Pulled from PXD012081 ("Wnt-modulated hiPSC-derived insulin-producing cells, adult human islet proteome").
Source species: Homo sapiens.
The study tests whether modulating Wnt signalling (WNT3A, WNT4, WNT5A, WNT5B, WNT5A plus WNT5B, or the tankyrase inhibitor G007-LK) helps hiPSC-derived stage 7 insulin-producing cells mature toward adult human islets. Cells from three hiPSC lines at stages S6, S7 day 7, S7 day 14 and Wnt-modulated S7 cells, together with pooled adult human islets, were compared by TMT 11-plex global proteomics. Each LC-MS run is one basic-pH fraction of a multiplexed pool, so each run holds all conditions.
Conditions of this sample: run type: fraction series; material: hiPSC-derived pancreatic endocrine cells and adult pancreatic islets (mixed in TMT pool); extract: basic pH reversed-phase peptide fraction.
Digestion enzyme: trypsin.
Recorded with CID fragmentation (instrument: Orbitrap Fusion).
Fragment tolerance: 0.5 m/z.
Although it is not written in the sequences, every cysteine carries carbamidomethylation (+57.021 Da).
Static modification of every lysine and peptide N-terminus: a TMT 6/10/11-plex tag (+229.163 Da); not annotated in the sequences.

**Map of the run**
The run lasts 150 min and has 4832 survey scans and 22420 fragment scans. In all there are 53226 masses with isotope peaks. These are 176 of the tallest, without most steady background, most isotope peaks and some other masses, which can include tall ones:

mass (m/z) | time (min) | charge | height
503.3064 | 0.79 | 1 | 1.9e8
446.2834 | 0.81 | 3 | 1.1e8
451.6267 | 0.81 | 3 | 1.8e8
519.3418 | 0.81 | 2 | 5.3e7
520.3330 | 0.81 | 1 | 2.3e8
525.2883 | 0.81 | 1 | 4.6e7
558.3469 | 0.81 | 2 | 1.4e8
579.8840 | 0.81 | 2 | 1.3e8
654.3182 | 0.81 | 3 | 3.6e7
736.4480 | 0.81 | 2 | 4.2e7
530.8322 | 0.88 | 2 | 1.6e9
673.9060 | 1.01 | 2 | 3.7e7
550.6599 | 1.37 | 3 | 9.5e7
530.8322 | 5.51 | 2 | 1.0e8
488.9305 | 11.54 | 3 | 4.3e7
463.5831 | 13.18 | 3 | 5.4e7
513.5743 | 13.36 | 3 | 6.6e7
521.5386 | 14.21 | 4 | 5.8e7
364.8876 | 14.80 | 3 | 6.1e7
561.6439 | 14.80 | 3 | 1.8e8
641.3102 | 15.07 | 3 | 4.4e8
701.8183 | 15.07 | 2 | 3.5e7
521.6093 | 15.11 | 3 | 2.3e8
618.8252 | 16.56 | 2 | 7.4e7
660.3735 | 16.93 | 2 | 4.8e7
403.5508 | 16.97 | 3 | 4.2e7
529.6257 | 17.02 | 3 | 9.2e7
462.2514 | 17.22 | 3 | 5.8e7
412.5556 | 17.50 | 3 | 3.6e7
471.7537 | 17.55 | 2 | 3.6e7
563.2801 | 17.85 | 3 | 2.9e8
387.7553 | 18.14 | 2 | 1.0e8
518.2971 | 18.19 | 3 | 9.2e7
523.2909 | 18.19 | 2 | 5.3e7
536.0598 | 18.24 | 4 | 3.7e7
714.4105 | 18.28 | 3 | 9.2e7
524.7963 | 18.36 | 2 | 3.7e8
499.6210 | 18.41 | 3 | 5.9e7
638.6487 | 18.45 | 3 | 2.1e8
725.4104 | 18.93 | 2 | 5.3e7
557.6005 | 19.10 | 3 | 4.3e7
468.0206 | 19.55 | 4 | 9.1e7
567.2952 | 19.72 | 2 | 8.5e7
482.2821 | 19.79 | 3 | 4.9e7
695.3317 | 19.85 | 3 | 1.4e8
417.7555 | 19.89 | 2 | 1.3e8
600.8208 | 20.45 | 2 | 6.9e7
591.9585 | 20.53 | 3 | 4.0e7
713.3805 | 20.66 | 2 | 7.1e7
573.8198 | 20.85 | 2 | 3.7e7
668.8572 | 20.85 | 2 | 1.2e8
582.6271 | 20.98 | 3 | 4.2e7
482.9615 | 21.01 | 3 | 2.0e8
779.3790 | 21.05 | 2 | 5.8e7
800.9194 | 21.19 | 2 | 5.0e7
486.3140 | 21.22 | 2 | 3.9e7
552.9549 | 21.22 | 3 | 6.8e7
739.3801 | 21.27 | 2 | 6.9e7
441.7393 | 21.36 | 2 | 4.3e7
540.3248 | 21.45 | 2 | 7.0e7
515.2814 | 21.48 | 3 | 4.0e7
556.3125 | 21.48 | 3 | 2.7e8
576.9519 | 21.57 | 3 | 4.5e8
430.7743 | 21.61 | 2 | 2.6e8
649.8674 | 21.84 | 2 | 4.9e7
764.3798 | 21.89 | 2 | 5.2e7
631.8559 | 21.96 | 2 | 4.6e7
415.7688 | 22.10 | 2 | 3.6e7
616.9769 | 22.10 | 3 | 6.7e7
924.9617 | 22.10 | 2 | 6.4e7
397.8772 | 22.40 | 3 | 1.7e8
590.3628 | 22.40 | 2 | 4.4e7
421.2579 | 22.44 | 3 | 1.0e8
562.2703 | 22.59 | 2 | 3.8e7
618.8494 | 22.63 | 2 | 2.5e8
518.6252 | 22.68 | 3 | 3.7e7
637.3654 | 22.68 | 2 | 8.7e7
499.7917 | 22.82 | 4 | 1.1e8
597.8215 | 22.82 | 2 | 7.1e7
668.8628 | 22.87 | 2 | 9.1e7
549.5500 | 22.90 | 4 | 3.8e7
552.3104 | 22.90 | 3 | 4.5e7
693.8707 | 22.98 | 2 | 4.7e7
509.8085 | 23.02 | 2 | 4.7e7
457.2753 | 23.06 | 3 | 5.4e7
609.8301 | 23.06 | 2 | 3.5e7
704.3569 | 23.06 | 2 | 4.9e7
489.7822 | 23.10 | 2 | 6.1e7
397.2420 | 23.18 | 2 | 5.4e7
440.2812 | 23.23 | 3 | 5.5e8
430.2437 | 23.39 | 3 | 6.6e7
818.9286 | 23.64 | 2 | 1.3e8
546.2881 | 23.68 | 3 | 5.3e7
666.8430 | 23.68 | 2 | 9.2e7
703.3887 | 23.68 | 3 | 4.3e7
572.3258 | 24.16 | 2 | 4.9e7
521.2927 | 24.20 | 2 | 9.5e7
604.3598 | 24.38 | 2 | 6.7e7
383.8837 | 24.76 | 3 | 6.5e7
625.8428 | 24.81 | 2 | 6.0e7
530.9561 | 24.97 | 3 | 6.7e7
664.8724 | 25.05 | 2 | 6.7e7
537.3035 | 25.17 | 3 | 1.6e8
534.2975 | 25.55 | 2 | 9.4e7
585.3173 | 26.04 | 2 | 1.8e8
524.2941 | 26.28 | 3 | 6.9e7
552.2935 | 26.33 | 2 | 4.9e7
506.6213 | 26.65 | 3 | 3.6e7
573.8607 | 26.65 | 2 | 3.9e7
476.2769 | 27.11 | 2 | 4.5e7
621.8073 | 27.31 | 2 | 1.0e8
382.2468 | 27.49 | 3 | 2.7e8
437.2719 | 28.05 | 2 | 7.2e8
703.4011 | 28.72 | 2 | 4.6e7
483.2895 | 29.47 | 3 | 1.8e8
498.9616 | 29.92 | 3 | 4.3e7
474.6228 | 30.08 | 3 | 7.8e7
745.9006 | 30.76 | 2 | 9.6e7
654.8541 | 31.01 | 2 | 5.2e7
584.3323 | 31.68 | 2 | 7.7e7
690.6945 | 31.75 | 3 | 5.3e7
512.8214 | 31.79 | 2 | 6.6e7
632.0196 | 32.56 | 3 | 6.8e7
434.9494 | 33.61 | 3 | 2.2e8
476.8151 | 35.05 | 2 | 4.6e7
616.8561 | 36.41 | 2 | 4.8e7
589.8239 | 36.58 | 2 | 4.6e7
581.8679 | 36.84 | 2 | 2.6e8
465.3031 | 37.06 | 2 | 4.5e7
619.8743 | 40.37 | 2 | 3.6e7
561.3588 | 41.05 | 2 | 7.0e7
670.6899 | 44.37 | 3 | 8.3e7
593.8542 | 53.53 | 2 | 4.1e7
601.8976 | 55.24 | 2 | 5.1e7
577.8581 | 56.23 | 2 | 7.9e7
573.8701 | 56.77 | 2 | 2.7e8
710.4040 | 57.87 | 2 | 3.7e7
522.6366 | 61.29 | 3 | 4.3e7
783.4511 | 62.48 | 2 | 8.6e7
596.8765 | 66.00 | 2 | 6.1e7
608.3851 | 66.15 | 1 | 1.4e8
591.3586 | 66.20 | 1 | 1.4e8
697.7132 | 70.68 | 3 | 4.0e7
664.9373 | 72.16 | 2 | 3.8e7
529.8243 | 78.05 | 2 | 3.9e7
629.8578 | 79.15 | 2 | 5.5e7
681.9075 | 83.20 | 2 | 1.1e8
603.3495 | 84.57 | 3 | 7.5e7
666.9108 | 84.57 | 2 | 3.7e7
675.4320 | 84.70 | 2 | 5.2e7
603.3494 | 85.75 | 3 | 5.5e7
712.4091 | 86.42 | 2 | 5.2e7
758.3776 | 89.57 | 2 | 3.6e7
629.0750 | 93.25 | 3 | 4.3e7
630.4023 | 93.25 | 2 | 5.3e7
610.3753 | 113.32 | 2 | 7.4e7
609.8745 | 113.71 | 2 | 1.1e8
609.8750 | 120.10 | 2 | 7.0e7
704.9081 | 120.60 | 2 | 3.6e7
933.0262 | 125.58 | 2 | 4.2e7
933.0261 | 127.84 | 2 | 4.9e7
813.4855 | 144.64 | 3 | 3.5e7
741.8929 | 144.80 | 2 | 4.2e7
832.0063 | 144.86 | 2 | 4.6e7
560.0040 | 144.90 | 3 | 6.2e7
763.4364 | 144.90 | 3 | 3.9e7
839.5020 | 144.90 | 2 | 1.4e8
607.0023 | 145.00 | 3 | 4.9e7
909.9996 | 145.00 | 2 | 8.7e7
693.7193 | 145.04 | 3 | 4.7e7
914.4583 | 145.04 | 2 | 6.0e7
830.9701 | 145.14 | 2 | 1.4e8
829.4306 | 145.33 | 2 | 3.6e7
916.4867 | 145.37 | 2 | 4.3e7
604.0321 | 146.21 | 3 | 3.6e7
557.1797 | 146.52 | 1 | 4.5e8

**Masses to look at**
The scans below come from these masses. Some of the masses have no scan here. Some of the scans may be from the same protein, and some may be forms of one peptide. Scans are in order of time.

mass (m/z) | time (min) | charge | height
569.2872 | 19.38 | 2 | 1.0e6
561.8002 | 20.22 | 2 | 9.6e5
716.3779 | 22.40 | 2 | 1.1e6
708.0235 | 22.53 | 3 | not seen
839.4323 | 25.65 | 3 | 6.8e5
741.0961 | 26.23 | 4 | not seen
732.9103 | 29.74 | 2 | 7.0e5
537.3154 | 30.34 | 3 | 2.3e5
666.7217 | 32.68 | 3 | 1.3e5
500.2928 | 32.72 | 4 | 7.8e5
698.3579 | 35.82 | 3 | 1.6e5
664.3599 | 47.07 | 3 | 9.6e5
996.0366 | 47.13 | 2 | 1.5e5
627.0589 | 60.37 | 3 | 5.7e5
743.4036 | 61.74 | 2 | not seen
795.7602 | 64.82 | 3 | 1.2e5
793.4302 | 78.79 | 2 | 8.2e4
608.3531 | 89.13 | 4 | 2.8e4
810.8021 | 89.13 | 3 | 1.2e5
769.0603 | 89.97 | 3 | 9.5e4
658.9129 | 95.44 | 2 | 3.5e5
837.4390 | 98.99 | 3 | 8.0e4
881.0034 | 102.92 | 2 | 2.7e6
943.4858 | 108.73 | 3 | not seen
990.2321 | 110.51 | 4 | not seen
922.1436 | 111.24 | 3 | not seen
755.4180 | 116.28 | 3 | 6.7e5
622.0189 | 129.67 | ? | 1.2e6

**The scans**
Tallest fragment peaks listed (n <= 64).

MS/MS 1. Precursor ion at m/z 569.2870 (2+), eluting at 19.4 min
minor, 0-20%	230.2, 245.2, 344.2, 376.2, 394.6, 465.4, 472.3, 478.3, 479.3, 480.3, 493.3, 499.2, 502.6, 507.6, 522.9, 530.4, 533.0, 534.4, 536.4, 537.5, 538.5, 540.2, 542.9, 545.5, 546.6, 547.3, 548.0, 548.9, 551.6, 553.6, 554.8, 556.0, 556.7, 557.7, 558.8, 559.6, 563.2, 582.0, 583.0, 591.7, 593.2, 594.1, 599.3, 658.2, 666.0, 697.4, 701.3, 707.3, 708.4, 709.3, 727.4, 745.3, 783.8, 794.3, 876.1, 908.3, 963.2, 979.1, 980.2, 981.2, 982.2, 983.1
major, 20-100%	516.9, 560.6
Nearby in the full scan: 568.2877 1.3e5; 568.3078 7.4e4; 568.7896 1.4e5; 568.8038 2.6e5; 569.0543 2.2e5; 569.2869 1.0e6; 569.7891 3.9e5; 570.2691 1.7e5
Interpreted peaks: 480.3 y(4), 794.3 y(6) +QW, 344.2 b(1) +N, 472.3 b(2) +Q, 745.3 b(4) +WS, 245.2 y(2)-NH3, 376.2 y(3)-NH3, 727.4 b(4)-H2O, 560.6 prec-H2O^2
Ranked matches:
- NQWSMSR [99%]
From: Exportin-7 (XPO7, Q9UIA9)

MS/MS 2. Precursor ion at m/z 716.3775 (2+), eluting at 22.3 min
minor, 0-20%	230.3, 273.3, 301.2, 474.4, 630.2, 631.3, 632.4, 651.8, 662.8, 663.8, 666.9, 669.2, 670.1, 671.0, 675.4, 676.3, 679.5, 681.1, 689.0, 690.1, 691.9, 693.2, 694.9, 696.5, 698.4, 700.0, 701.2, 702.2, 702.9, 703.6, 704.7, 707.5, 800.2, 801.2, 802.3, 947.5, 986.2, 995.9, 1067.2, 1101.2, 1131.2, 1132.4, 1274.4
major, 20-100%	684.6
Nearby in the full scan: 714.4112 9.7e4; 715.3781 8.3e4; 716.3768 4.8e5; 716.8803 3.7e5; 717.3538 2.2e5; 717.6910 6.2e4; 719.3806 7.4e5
Interpreted peaks: 301.2 b(1) +A, 698.4 a(6), 707.5 prec-H2O^2
Ranked matches:
- APSPSGLM(ox)SPSR [90%]
From: Calmodulin-regulated spectrin-associated protein 3 (CAMSAP3, Q9P1Y5)

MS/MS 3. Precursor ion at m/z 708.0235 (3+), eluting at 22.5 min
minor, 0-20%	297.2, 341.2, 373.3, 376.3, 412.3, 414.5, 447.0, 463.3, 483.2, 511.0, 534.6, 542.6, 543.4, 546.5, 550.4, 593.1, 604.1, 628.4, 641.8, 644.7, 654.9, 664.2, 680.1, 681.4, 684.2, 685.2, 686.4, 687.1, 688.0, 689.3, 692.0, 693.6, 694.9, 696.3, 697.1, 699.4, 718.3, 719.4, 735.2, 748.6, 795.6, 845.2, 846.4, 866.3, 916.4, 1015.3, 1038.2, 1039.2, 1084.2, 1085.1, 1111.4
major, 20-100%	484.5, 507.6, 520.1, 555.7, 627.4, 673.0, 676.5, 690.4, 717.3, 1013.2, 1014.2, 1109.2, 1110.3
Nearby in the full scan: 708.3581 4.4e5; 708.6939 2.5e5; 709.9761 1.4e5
Interpreted peaks: 373.3 y(3) +PTR, 717.3 y(6) +PSC, 845.2 y(7) +Q, 916.4 y(8) +A, 1013.2 y(9) +P, 542.6 y(10)^2 +A, 664.2 y(13)^2 +DGA, 748.6 y(15)^2 +PA, 627.4 b(5), 1038.2 b(10), 520.1 b(10)^2, 1109.2 b(11) +A, 555.7 b(11)^2, 866.3 b(17)-H2O^2, 628.4 b(5) 13C, 718.3 y(6) 13C, 846.4 y(7) 13C, 1014.2 y(9) 13C, 1039.2 b(10) 13C, 1110.3 b(11) 13C
Ranked matches:
- ASPAAPADGAAPAQPSCPTR [90%]
From: a variant or close relative of Calmodulin-regulated spectrin-associated protein 3 (CAMSAP3, Q9P1Y5)

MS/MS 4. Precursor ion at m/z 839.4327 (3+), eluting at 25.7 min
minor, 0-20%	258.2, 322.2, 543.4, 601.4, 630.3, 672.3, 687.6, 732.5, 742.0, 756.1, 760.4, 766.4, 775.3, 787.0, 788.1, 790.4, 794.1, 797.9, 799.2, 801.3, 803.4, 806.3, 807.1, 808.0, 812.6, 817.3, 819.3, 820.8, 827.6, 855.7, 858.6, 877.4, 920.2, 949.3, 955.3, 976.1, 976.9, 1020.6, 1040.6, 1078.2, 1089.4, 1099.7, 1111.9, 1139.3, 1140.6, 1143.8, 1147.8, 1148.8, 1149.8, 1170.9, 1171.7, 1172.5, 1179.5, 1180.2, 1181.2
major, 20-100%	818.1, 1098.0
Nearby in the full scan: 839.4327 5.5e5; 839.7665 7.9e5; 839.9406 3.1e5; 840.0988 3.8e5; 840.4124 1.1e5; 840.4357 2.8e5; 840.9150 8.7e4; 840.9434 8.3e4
Interpreted peaks: 322.2 y(2) +M(ox)R, 808.0 y(11)^2, 801.3 b(5), 687.6 b(8)^2 +TKN, 756.1 b(9)^2 +H, 820.8 b(10)^2 +E, 920.2 b(12)^2 +AQ, 1040.6 b(14)^2 +IQ, 1098.0 b(15)^2 +D
Ranked matches:
- ALEEETKNHEAQIQDM(ox)R [99%]
From: Myosin-10 (MYH10, P35580)

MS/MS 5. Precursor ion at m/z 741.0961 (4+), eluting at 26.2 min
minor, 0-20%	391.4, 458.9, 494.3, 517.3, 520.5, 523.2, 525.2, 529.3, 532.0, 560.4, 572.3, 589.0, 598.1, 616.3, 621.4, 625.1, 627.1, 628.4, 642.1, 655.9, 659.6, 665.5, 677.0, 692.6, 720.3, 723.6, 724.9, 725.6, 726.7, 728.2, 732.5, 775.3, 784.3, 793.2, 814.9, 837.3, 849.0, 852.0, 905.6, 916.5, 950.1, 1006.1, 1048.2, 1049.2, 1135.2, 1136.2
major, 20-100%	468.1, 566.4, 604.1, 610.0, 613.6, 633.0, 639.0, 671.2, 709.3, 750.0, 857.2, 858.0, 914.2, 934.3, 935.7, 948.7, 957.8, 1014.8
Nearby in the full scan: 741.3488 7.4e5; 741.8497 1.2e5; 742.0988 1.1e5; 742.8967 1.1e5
Interpreted peaks: 621.4 y(5), 837.3 y(7) +SE, 934.3 y(8) +P, 1048.2 y(9) +N, 1135.2 y(10) +S, 532.0 b(8)^2, 692.6 b(11)^2 +YGT, 793.2 b(13)^2 +NS, 857.2 b(14)^2 +E, 914.2 b(15)^2 +L, 957.8 b(16)^2 +S, 1014.8 b(17)^2 +N, 523.2 b(3)-NH3, 1049.2 y(9) 13C, 1136.2 y(10) 13C
Ranked matches:
- RGPNYTSGYGTNSELSNPSETESER [99%]
From: RNA-binding protein FXR1 (FXR1, P51114)

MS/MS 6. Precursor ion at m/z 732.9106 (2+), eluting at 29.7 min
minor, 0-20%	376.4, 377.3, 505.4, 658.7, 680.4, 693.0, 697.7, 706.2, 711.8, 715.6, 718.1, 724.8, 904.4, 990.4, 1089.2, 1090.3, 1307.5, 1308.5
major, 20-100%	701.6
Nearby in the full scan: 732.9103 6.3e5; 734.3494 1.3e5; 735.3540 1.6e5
Interpreted peaks: 376.4 y(1) +K, 505.4 y(2) +E
Ranked matches:
- M(ox)VQLNEEK [90%]
From: Golgin subfamily B member 1 (GOLGB1, Q14789)

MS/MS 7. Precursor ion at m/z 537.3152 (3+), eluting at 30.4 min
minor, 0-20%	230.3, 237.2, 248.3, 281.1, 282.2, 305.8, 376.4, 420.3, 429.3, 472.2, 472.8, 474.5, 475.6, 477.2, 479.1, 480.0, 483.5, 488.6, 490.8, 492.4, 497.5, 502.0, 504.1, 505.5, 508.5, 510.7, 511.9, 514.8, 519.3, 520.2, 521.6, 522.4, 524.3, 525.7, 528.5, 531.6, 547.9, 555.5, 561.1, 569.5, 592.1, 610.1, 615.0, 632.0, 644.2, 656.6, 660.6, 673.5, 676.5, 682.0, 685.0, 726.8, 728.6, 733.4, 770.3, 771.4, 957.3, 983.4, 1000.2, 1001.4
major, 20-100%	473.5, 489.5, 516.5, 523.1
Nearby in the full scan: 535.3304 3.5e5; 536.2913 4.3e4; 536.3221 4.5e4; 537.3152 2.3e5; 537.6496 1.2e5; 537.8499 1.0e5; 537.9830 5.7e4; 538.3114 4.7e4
Interpreted peaks: none
Ranked matches: not identified

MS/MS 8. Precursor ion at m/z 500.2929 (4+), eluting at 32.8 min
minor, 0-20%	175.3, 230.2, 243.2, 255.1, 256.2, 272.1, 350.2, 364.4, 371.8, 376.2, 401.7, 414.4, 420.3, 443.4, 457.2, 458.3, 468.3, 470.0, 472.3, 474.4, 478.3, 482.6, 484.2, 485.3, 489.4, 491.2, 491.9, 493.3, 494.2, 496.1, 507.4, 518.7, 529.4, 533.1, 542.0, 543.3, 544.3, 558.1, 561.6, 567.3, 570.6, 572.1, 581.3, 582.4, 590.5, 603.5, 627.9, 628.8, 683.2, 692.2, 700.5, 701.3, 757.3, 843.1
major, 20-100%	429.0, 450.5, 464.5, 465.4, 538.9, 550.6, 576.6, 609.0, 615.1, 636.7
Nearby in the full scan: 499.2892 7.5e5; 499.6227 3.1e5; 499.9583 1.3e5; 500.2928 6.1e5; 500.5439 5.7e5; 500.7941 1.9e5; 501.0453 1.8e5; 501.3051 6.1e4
Interpreted peaks: 175.3 y(1) +R, 272.1 y(2) +P, 429.0 y(5)^2 +NKL, 493.3 y(6)^2 +E, 550.6 y(7)^2 +N, 636.7 y(9)^2 +GD, 485.3 b(2) +VR, 364.4 b(4)^2 +IE, 450.5 b(6)^2 +GD, 507.4 b(7)^2 +N, 572.1 b(8)^2 +E, 628.8 b(9)^2 +N, 538.9 b(10)^3 +K, 576.6 b(11)^3 +L, 609.0 b(12)^3 +P, 468.3 b(2)-NH3
Ranked matches:
- VRIEGDNENKLPR [99%]
From: RNA-binding protein FXR1 (FXR1, P51114)

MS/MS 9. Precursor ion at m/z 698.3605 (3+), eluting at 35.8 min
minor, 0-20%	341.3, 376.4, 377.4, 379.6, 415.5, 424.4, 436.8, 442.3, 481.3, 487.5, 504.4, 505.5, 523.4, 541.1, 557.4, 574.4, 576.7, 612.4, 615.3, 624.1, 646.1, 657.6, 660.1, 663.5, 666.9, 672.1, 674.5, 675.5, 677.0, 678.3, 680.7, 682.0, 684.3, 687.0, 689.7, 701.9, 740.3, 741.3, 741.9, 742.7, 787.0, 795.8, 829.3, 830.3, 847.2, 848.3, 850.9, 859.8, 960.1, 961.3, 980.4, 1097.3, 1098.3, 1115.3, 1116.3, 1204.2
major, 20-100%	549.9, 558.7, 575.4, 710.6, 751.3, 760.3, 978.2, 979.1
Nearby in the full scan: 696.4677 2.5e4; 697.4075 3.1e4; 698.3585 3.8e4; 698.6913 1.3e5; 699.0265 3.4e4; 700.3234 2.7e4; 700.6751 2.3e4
Interpreted peaks: 376.4 y(1) +K, 504.4 y(2) +Q, 575.4 y(3) +A, 674.5 y(4) +V, 558.7 y(8)^2, 624.1 y(9)^2 +M, 760.3 b(5), 710.6 b(11)^2, 795.8 b(13)^2 +VA, 557.4 y(3)-H2O, 751.3 b(12)-H2O^2, 377.4 y(1) 13C, 505.5 y(2) 13C, 675.5 y(4) 13C
Ranked matches:
- N(deam)TDQASMPENTVAQK [75%]
- NTDQ(deam)ASMPENTVAQK [20%]
From: Myosin-10 (MYH10, P35580)

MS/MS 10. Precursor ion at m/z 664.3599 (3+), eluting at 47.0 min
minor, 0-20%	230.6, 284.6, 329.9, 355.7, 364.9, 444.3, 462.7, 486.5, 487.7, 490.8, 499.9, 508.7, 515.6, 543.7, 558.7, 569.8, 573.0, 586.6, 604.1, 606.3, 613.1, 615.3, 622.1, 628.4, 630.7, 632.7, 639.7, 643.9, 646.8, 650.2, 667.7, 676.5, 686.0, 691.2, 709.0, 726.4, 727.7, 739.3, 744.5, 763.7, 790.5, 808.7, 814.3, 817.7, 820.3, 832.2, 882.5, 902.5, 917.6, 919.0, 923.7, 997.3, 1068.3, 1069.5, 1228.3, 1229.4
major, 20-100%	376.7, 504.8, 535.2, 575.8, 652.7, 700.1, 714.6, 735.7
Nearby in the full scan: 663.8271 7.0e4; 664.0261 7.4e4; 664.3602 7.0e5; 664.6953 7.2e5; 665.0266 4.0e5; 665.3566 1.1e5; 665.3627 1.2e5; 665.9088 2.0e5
Interpreted peaks: 376.7 y(1) +K, 504.8 y(2) +Q, 575.8 y(3) +A, 676.5 y(4) +T, 763.7 y(5) +S, 923.7 y(6) +C, 639.7 y(10)^2, 832.2 y(15)^2, 586.6 b(4), 714.6 b(6) +GA, 535.2 b(10)^2, 615.3 b(11)^2 +C, 744.5 b(14)^2 +STA, 808.7 b(15)^2 +Q, 486.5 y(2)-H2O, 700.1 b(13)-H2O^2, 735.7 b(14)-H2O^2
Ranked matches:
- VGLSGAPADACSTAQK [99%]
From: N-acylneuraminate cytidylyltransferase (CMAS, Q8NFW8)

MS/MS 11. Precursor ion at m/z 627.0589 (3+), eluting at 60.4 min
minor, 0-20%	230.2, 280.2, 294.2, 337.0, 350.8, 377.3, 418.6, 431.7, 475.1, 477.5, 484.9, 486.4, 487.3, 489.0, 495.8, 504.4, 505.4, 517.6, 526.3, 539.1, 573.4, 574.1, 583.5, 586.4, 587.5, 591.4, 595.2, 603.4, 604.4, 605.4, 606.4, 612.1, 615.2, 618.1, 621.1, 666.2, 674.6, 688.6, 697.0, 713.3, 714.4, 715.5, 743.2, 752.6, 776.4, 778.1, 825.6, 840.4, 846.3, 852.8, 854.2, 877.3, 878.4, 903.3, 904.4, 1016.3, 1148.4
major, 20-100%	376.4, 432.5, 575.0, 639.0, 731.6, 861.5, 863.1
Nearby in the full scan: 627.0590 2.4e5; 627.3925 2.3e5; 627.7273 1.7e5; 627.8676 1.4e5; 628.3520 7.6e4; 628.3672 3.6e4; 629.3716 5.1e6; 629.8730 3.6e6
Interpreted peaks: 376.4 y(1) +K, 504.4 y(2) +Q, 603.4 y(3) +V, 731.6 y(4) +Q, 903.3 y(6) +GD, 432.5 b(3)^2 +KIY, 489.0 b(4)^2 +I, 517.6 b(5)^2 +G, 575.0 b(6)^2 +D, 639.0 b(7)^2 +Q, 688.6 b(8)^2 +V, 752.6 b(9)^2 +Q, 486.4 y(2)-H2O, 487.3 y(2)-NH3, 586.4 y(3)-NH3, 714.4 y(4)-NH3, 377.3 y(1) 13C, 505.4 y(2) 13C, 604.4 y(3) 13C, 715.5 y(4)-NH3 13C, 904.4 y(6) 13C
Ranked matches:
- KIYIGDQVQK [99%]
From: Exportin-7 (XPO7, Q9UIA9)

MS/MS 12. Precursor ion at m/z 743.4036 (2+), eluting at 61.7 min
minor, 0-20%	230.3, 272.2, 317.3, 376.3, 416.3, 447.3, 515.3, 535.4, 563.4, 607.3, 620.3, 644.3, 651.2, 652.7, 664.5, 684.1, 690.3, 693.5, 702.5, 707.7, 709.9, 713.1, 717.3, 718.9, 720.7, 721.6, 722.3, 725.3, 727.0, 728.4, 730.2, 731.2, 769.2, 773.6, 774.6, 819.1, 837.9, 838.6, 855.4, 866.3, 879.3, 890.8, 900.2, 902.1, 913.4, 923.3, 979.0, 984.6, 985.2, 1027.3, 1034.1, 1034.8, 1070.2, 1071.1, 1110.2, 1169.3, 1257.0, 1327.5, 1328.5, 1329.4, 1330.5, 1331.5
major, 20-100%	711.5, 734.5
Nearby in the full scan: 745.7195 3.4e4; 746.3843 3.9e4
Interpreted peaks: 376.3 y(1) +K, 447.3 y(2) +A, 607.3 y(3) +C, 923.3 y(6) +GQM, 317.3 b(1) +S, 416.3 b(2) +V, 563.4 b(3) +F, 620.3 b(4) +G, 535.4 a(3), 734.5 prec-H2O^2
Ranked matches:
- SVFGQMCAK [99%]
From: E3 ubiquitin-protein ligase HERC2 (HERC2, O95714)

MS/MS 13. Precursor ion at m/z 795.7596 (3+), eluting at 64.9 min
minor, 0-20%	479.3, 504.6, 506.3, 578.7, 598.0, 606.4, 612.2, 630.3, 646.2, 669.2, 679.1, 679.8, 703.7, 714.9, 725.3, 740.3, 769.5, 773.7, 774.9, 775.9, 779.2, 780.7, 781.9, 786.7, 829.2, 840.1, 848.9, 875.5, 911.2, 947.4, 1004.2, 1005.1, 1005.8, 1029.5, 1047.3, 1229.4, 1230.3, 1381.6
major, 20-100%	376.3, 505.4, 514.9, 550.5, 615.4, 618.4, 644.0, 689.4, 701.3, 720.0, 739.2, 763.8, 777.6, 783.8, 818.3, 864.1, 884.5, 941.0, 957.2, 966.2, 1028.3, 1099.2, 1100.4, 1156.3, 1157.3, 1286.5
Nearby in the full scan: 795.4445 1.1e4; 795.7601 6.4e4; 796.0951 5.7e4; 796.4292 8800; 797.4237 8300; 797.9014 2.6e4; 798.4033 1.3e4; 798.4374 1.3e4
Interpreted peaks: 376.3 y(1) +K, 505.4 y(2) +E, 618.4 y(3) +L, 689.4 y(4) +A, 818.3 y(5) +E, 947.4 y(6) +E, 1004.2 y(7) +G, 1229.4 y(9) +PQ, 615.4 y(9)^2, 1286.5 y(10) +G, 644.0 y(10)^2, 679.1 y(11)^2 +A, 714.9 y(12)^2 +A, 779.2 y(13)^2 +Q, 630.3 b(4), 701.3 b(5) +A, 829.2 b(6) +Q, 957.2 b(7) +Q, 1028.3 b(8) +A, 1099.2 b(9) +A, 550.5 b(9)^2, 1156.3 b(10) +G, 578.7 b(10)^2, 1381.6 b(12) +PQ, 720.0 b(13)^2 +G, 848.9 b(15)^2 +EE, 884.5 b(16)^2 +A, 941.0 b(17)^2 +L, 612.2 b(4)-H2O, 506.3 y(2) 13C, 1005.1 y(7) 13C, 1029.5 b(8) 13C, 1100.4 b(9) 13C, 1157.3 b(10) 13C, 1230.3 y(9) 13C
Ranked matches:
- EGTLAQQAAGPQGEEALEK [99%]
From: MAP7 domain-containing protein 2 (MAP7D2, Q96T17)

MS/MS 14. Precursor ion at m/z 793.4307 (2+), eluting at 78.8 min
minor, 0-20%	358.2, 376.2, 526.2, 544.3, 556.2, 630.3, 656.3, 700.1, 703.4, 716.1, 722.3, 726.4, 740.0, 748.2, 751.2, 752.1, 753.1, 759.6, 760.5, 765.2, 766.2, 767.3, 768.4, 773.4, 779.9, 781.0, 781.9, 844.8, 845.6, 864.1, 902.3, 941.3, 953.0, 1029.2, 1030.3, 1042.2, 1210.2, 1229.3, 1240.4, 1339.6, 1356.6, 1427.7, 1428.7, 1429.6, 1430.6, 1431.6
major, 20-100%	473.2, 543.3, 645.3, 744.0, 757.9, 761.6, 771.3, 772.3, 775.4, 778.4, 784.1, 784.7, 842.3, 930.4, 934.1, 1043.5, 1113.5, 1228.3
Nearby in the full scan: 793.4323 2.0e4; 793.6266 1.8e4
Interpreted peaks: 543.3 y(5), 656.3 y(6) +I, 842.3 y(7) +W, 941.3 y(8) +V, 1113.5 y(10) +AT, 358.2 b(1) +Q, 473.2 b(2) +D, 544.3 b(3) +A, 645.3 b(4) +T, 930.4 b(6) +VW, 1043.5 b(7) +I, 726.4 b(5)-H2O, 526.2 b(3)-H2O or y(5)-NH3, 784.7 prec-H2O^2
Ranked matches:
- QDATVWIPSPSR [99%]
From: Pleckstrin homology domain-containing family A member 6 (PLEKHA6, Q9Y2H5)

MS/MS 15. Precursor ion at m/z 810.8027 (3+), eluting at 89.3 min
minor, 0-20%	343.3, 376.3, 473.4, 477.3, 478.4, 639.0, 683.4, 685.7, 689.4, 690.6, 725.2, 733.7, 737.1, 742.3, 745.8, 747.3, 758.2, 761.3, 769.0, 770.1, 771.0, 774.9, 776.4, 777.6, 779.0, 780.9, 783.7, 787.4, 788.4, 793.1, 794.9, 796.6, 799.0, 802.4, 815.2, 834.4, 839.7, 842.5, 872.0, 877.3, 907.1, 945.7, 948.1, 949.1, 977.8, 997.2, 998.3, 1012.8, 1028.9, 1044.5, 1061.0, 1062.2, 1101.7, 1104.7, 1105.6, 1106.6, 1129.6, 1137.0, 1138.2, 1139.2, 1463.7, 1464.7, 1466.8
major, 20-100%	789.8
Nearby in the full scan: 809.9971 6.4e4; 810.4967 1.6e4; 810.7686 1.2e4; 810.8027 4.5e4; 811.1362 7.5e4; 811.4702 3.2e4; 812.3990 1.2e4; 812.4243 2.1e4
Interpreted peaks: 477.3 y(2) +TK, 689.4 y(4) +PD, 802.4 y(5) +L, 685.7 y(8)^2 +PLK, 842.5 y(11)^2 +EGQ, 815.2 b(10)^2, 872.0 b(11)^2 +L, 977.8 b(13)^2 +PD, 478.4 y(2) 13C, 690.6 y(4) 13C
Ranked matches:
- IM(ox)QEEGQPLKLPDTK [99%]
From: PAT complex subunit CCDC47 (CCDC47, Q96A33)

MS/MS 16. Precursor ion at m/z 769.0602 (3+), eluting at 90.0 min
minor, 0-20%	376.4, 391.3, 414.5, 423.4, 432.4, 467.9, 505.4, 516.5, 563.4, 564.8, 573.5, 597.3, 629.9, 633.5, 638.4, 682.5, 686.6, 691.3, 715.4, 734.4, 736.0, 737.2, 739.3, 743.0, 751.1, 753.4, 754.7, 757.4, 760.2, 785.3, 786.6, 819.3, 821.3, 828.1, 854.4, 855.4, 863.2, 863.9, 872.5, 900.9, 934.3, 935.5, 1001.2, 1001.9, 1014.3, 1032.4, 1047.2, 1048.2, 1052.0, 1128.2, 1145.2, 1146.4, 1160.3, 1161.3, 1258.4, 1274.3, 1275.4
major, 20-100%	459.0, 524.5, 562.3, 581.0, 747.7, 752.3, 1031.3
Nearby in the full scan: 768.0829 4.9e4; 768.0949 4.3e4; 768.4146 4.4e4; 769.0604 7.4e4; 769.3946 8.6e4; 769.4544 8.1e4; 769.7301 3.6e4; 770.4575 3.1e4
Interpreted peaks: 821.3 y(8), 1031.3 y(10) +PL, 516.5 y(10)^2, 1145.2 y(11) +N, 573.5 y(11)^2, 1258.4 y(12) +I, 629.9 y(12)^2, 863.2 b(6), 1047.2 b(8) +AI, 1160.3 b(9) +I, 1274.3 b(10) +N, 743.0 b(12)^2 +PL, 786.6 b(13)^2 +S, 872.5 b(15)^2 +TA, 900.9 b(16)^2 +G, 524.5 b(8)^2 or b(13)^3, 686.6 y(13)^2 or b(11)^2, 934.3 y(9) or b(7), 1032.4 y(10) 13C, 1048.2 b(8) 13C, 1146.4 y(11) 13C, 1161.3 b(9) 13C, 1275.4 b(10) 13C
Ranked matches:
- TTPCSSAIINPLSTAGNSER [99%]
From: Receptor-interacting serine/threonine-protein kinase 2 (RIPK2, O43353)

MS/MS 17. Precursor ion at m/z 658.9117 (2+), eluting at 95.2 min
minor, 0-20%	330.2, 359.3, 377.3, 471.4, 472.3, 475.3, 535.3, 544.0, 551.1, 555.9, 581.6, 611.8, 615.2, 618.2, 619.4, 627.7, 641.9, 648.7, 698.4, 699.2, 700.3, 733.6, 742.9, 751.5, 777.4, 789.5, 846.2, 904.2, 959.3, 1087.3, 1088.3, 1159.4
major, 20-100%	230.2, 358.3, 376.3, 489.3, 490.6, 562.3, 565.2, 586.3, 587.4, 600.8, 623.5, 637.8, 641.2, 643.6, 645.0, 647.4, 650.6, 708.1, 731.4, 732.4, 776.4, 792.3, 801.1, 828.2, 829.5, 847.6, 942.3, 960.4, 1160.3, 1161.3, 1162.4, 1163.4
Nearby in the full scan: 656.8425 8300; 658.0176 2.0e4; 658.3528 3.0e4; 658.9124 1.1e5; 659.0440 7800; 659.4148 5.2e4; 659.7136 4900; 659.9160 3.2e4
Interpreted peaks: 376.3 y(1) +K, 489.3 y(2) +L, 731.4 y(4) +IE, 358.3 b(1) +Q, 586.3 b(3) +LD, 330.2 a(1), 471.4 b(2) or y(2)-H2O, 377.3 y(1) 13C
Ranked matches:
- QLDIELK [40%]
- QLDLELK [40%]
From: Serine/threonine-protein kinase N2 (PKN2, Q16513) (or a close relative)

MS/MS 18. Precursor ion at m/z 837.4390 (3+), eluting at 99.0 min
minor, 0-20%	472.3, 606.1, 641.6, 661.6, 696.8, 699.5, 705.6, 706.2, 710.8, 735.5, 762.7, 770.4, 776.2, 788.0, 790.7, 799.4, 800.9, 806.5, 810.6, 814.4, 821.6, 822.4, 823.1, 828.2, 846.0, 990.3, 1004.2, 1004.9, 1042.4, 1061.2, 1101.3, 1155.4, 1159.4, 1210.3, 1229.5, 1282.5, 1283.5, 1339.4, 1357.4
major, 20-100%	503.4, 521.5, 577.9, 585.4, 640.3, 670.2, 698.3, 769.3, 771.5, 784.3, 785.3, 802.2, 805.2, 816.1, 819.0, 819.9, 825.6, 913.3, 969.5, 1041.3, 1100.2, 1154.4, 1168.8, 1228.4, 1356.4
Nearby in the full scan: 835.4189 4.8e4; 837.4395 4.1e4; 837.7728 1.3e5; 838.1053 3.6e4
Interpreted peaks: 640.3 y(5), 769.3 y(6) +E, 969.5 y(8) +EA, 1100.2 y(9) +M, 1228.4 y(10) +Q, 1356.4 y(11) +Q, 735.5 y(12)^2 +L, 799.4 y(13)^2 +Q, 472.3 b(2) +NQ, 585.4 b(3) +I, 698.3 b(4) +L, 913.3 b(6) +SQ, 1041.3 b(7) +Q, 1154.4 b(8) +L, 1282.5 b(9) +Q, 706.2 b(10)^2 +Q, 771.5 b(11)^2 +M, 1004.9 b(15)^2, 1061.2 b(16)^2 +N, 1168.8 b(18)^2 +TL, 696.8 b(10)-H2O^2, 699.5 b(4) 13C, 770.4 y(6) 13C, 1042.4 b(7) 13C, 1101.3 y(9) 13C, 1155.4 b(8) 13C, 1229.5 y(10) 13C, 1283.5 b(9) 13C, 1357.4 y(11) 13C
Ranked matches:
- NQILSQQLQQMEAEHNTLR [99%]
From: Golgin subfamily B member 1 (GOLGB1, Q14789)

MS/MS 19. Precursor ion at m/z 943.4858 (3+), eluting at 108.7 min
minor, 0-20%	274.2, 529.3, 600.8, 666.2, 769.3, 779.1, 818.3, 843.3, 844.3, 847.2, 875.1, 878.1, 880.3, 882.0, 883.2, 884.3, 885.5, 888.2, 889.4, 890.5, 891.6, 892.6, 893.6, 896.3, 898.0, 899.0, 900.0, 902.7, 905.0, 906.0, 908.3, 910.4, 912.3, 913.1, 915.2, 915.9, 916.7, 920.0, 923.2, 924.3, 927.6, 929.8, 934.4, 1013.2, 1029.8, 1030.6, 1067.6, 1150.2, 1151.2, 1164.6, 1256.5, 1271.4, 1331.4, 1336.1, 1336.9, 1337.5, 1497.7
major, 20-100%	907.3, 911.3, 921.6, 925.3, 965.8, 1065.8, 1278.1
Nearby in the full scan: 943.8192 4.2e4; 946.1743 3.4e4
Interpreted peaks: 274.2 y(2) +VR, 769.3 y(7), 1497.7 y(13), 1256.5 y(20)^2, 529.3 b(3) +SPD, 843.3 b(6) +NSI, 600.8 b(7)^2 +K, 666.2 b(8)^2 +M, 844.3 b(11)^2 +PEE, 965.8 b(13)^2 +ED, 1030.6 b(14)^2 +E, 1065.8 b(15)^2 +A, 1278.1 b(19)^2
Ranked matches:
- SPDNSIKMPEEEDEAPVLDVR [99%]
From: REST corepressor 1 (RCOR1, Q9UKL0)

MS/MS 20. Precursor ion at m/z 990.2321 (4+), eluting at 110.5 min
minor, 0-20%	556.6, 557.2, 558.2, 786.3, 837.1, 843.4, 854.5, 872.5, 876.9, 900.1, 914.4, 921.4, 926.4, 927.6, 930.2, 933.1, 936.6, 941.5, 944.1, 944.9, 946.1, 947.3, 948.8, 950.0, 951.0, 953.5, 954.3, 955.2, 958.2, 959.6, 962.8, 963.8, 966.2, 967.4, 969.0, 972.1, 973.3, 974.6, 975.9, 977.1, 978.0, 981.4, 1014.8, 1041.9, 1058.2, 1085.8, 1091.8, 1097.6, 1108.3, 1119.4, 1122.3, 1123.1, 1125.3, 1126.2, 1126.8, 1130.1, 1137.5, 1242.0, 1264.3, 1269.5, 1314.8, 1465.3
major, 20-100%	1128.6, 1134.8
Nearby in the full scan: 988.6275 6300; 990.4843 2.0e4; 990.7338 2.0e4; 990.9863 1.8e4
Interpreted peaks: 557.2 y(5), 786.3 y(7) +TQ, 1128.6 y(10) +VNE, 1085.8 b(18)^2, 1264.3 b(19)^2 +K, 1134.8 b(27)^3, 558.2 y(5) 13C
Ranked matches:
- QLHLEGASLELSDDDTESKTSDVNETQPPQSE [90%]
From: Myosin-10 (MYH10, P35580)

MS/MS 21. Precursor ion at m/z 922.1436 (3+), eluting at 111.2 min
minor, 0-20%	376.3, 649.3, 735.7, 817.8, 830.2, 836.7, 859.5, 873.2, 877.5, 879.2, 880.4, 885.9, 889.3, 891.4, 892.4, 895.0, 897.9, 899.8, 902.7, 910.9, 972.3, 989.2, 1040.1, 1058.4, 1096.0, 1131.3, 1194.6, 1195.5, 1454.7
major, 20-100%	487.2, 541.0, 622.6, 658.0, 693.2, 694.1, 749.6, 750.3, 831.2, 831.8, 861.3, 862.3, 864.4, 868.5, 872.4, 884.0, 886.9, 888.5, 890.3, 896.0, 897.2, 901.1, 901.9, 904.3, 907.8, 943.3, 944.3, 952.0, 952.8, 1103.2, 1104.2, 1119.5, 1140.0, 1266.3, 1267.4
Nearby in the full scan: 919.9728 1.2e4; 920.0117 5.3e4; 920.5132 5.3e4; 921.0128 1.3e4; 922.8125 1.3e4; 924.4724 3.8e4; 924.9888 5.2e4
Interpreted peaks: 861.3 y(5), 989.2 y(6) +Q, 1103.2 y(7) +N, 1266.3 y(8) +Y, 1140.0 y(18)^2, 830.2 b(7), 943.3 b(8) +L, 541.0 b(9)^2 +H, 622.6 b(10)^2 +Y, 693.2 b(12)^2 +AA, 750.3 b(13)^2 +L, 831.2 b(14)^2 +Y, 888.5 b(15)^2 +N, 952.8 b(16)^2 +Q, 1058.4 b(18)^2 +PD, 972.3 y(6)-NH3, 879.2 b(15)-H2O^2, 658.0 b(5) or b(11)^2, 862.3 y(5) 13C, 944.3 b(8) 13C, 1104.2 y(7) 13C, 1267.4 y(8) 13C
Ranked matches:
- AADGNTALHYAALYNQPDCLK [99%]
From: Arf-GAP with SH3 domain, ANK repeat and PH domain-containing protein 3 (ASAP3, Q8TDY4)

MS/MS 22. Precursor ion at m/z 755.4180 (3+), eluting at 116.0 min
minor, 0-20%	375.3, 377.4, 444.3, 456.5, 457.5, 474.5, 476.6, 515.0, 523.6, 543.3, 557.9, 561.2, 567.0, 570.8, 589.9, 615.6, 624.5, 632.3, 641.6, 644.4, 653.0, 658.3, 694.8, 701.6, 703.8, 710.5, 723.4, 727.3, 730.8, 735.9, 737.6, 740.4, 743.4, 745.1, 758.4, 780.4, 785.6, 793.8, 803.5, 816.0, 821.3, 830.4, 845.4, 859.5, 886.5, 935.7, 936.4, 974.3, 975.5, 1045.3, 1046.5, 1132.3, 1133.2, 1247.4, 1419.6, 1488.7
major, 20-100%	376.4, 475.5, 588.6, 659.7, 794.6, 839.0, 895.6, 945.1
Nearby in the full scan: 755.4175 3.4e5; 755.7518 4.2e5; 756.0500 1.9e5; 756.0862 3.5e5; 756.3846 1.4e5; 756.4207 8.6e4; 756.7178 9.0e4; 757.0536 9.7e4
Interpreted peaks: 376.4 y(1) +K, 475.5 y(2) +V, 588.6 y(3) +L, 659.7 y(4) +A, 703.8 y(12)^2, 456.5 b(2) +LI, 644.4 b(4) +TS, 859.5 b(6) +NT, 1045.3 b(8) +DA, 710.5 b(12)^2, 803.5 b(14)^2 +SV, 839.0 b(15)^2 +A, 895.6 b(16)^2 +L, 945.1 b(17)^2 +V, 641.6 y(4)-H2O, 794.6 b(14)-H2O^2, 886.5 b(16)-H2O^2, 830.4 b(15)-H2O^2 or b(15)-NH3^2, 377.4 y(1) 13C, 457.5 b(2) 13C, 476.6 y(2) 13C, 1046.5 b(8) 13C
Ranked matches:
- LITSNTDASDGDSVALVK [99%]
From: Golgin subfamily B member 1 (GOLGB1, Q14789)

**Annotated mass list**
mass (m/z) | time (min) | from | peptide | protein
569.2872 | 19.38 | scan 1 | NQWSMSR | XPO7
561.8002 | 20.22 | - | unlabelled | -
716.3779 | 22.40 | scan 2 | APSPSGLM(ox)SPSR | CAMSAP3
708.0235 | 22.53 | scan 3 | ASPAAPADGAAPAQPSCPTR | a variant or close relative of CAMSAP3
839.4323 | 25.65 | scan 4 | ALEEETKNHEAQIQDM(ox)R | MYH10
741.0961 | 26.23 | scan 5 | RGPNYTSGYGTNSELSNPSETESER | FXR1
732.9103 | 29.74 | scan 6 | M(ox)VQLNEEK | GOLGB1
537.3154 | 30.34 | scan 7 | unlabelled | -
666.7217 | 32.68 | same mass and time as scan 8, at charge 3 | VRIEGDNENKLPR | FXR1
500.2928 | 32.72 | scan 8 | VRIEGDNENKLPR | FXR1
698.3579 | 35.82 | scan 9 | N(deam)TDQASMPENTVAQK (site uncertain) | MYH10
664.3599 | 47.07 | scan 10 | VGLSGAPADACSTAQK | CMAS
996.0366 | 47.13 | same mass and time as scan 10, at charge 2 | VGLSGAPADACSTAQK | CMAS
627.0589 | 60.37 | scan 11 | KIYIGDQVQK | XPO7
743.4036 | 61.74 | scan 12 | SVFGQMCAK | HERC2
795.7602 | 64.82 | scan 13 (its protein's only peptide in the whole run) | EGTLAQQAAGPQGEEALEK | MAP7D2 (rests on one peptide)
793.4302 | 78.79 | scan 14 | QDATVWIPSPSR | PLEKHA6
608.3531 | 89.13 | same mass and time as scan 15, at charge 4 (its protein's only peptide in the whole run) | IM(ox)QEEGQPLKLPDTK | CCDC47 (rests on one peptide)
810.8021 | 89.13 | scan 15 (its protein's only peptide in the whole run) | IM(ox)QEEGQPLKLPDTK | CCDC47 (rests on one peptide)
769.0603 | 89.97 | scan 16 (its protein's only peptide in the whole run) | TTPCSSAIINPLSTAGNSER | RIPK2 (rests on one peptide)
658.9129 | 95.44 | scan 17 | QLDIELK (I or L uncertain) | PKN2 (or a close relative)
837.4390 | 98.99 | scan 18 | NQILSQQLQQMEAEHNTLR | GOLGB1
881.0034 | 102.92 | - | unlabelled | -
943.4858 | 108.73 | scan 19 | SPDNSIKMPEEEDEAPVLDVR | RCOR1
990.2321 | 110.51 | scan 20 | QLHLEGASLELSDDDTESKTSDVNETQPPQSE | MYH10
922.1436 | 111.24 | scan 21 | AADGNTALHYAALYNQPDCLK | ASAP3
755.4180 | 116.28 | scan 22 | LITSNTDASDGDSVALVK | GOLGB1
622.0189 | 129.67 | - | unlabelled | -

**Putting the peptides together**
- Scans 1 and 11: 2 peptides of Exportin-7 (XPO7, Q9UIA9). These scans cover residues 559-568 and 997-1003 of its 1087 residues.
- Scans 2 and 3: 2 peptides of Calmodulin-regulated spectrin-associated protein 3 (CAMSAP3, Q9P1Y5) or of its close relatives.
- Scans 4, 9 and 20: 3 peptides of Myosin-10 (MYH10, P35580). These scans cover residues 366-380, 1182-1198 and 1945-1976 of its 1976 residues.
- Scans 5 and 8: 2 peptides of RNA-binding protein FXR1 (FXR1, P51114). These scans cover residues 316-328 and 391-415 of its 621 residues.
- Scans 6, 18 and 22: 3 peptides of Golgin subfamily B member 1 (GOLGB1, Q14789). These scans cover residues 289-307, 914-921 and 1125-1142 of its 3259 residues.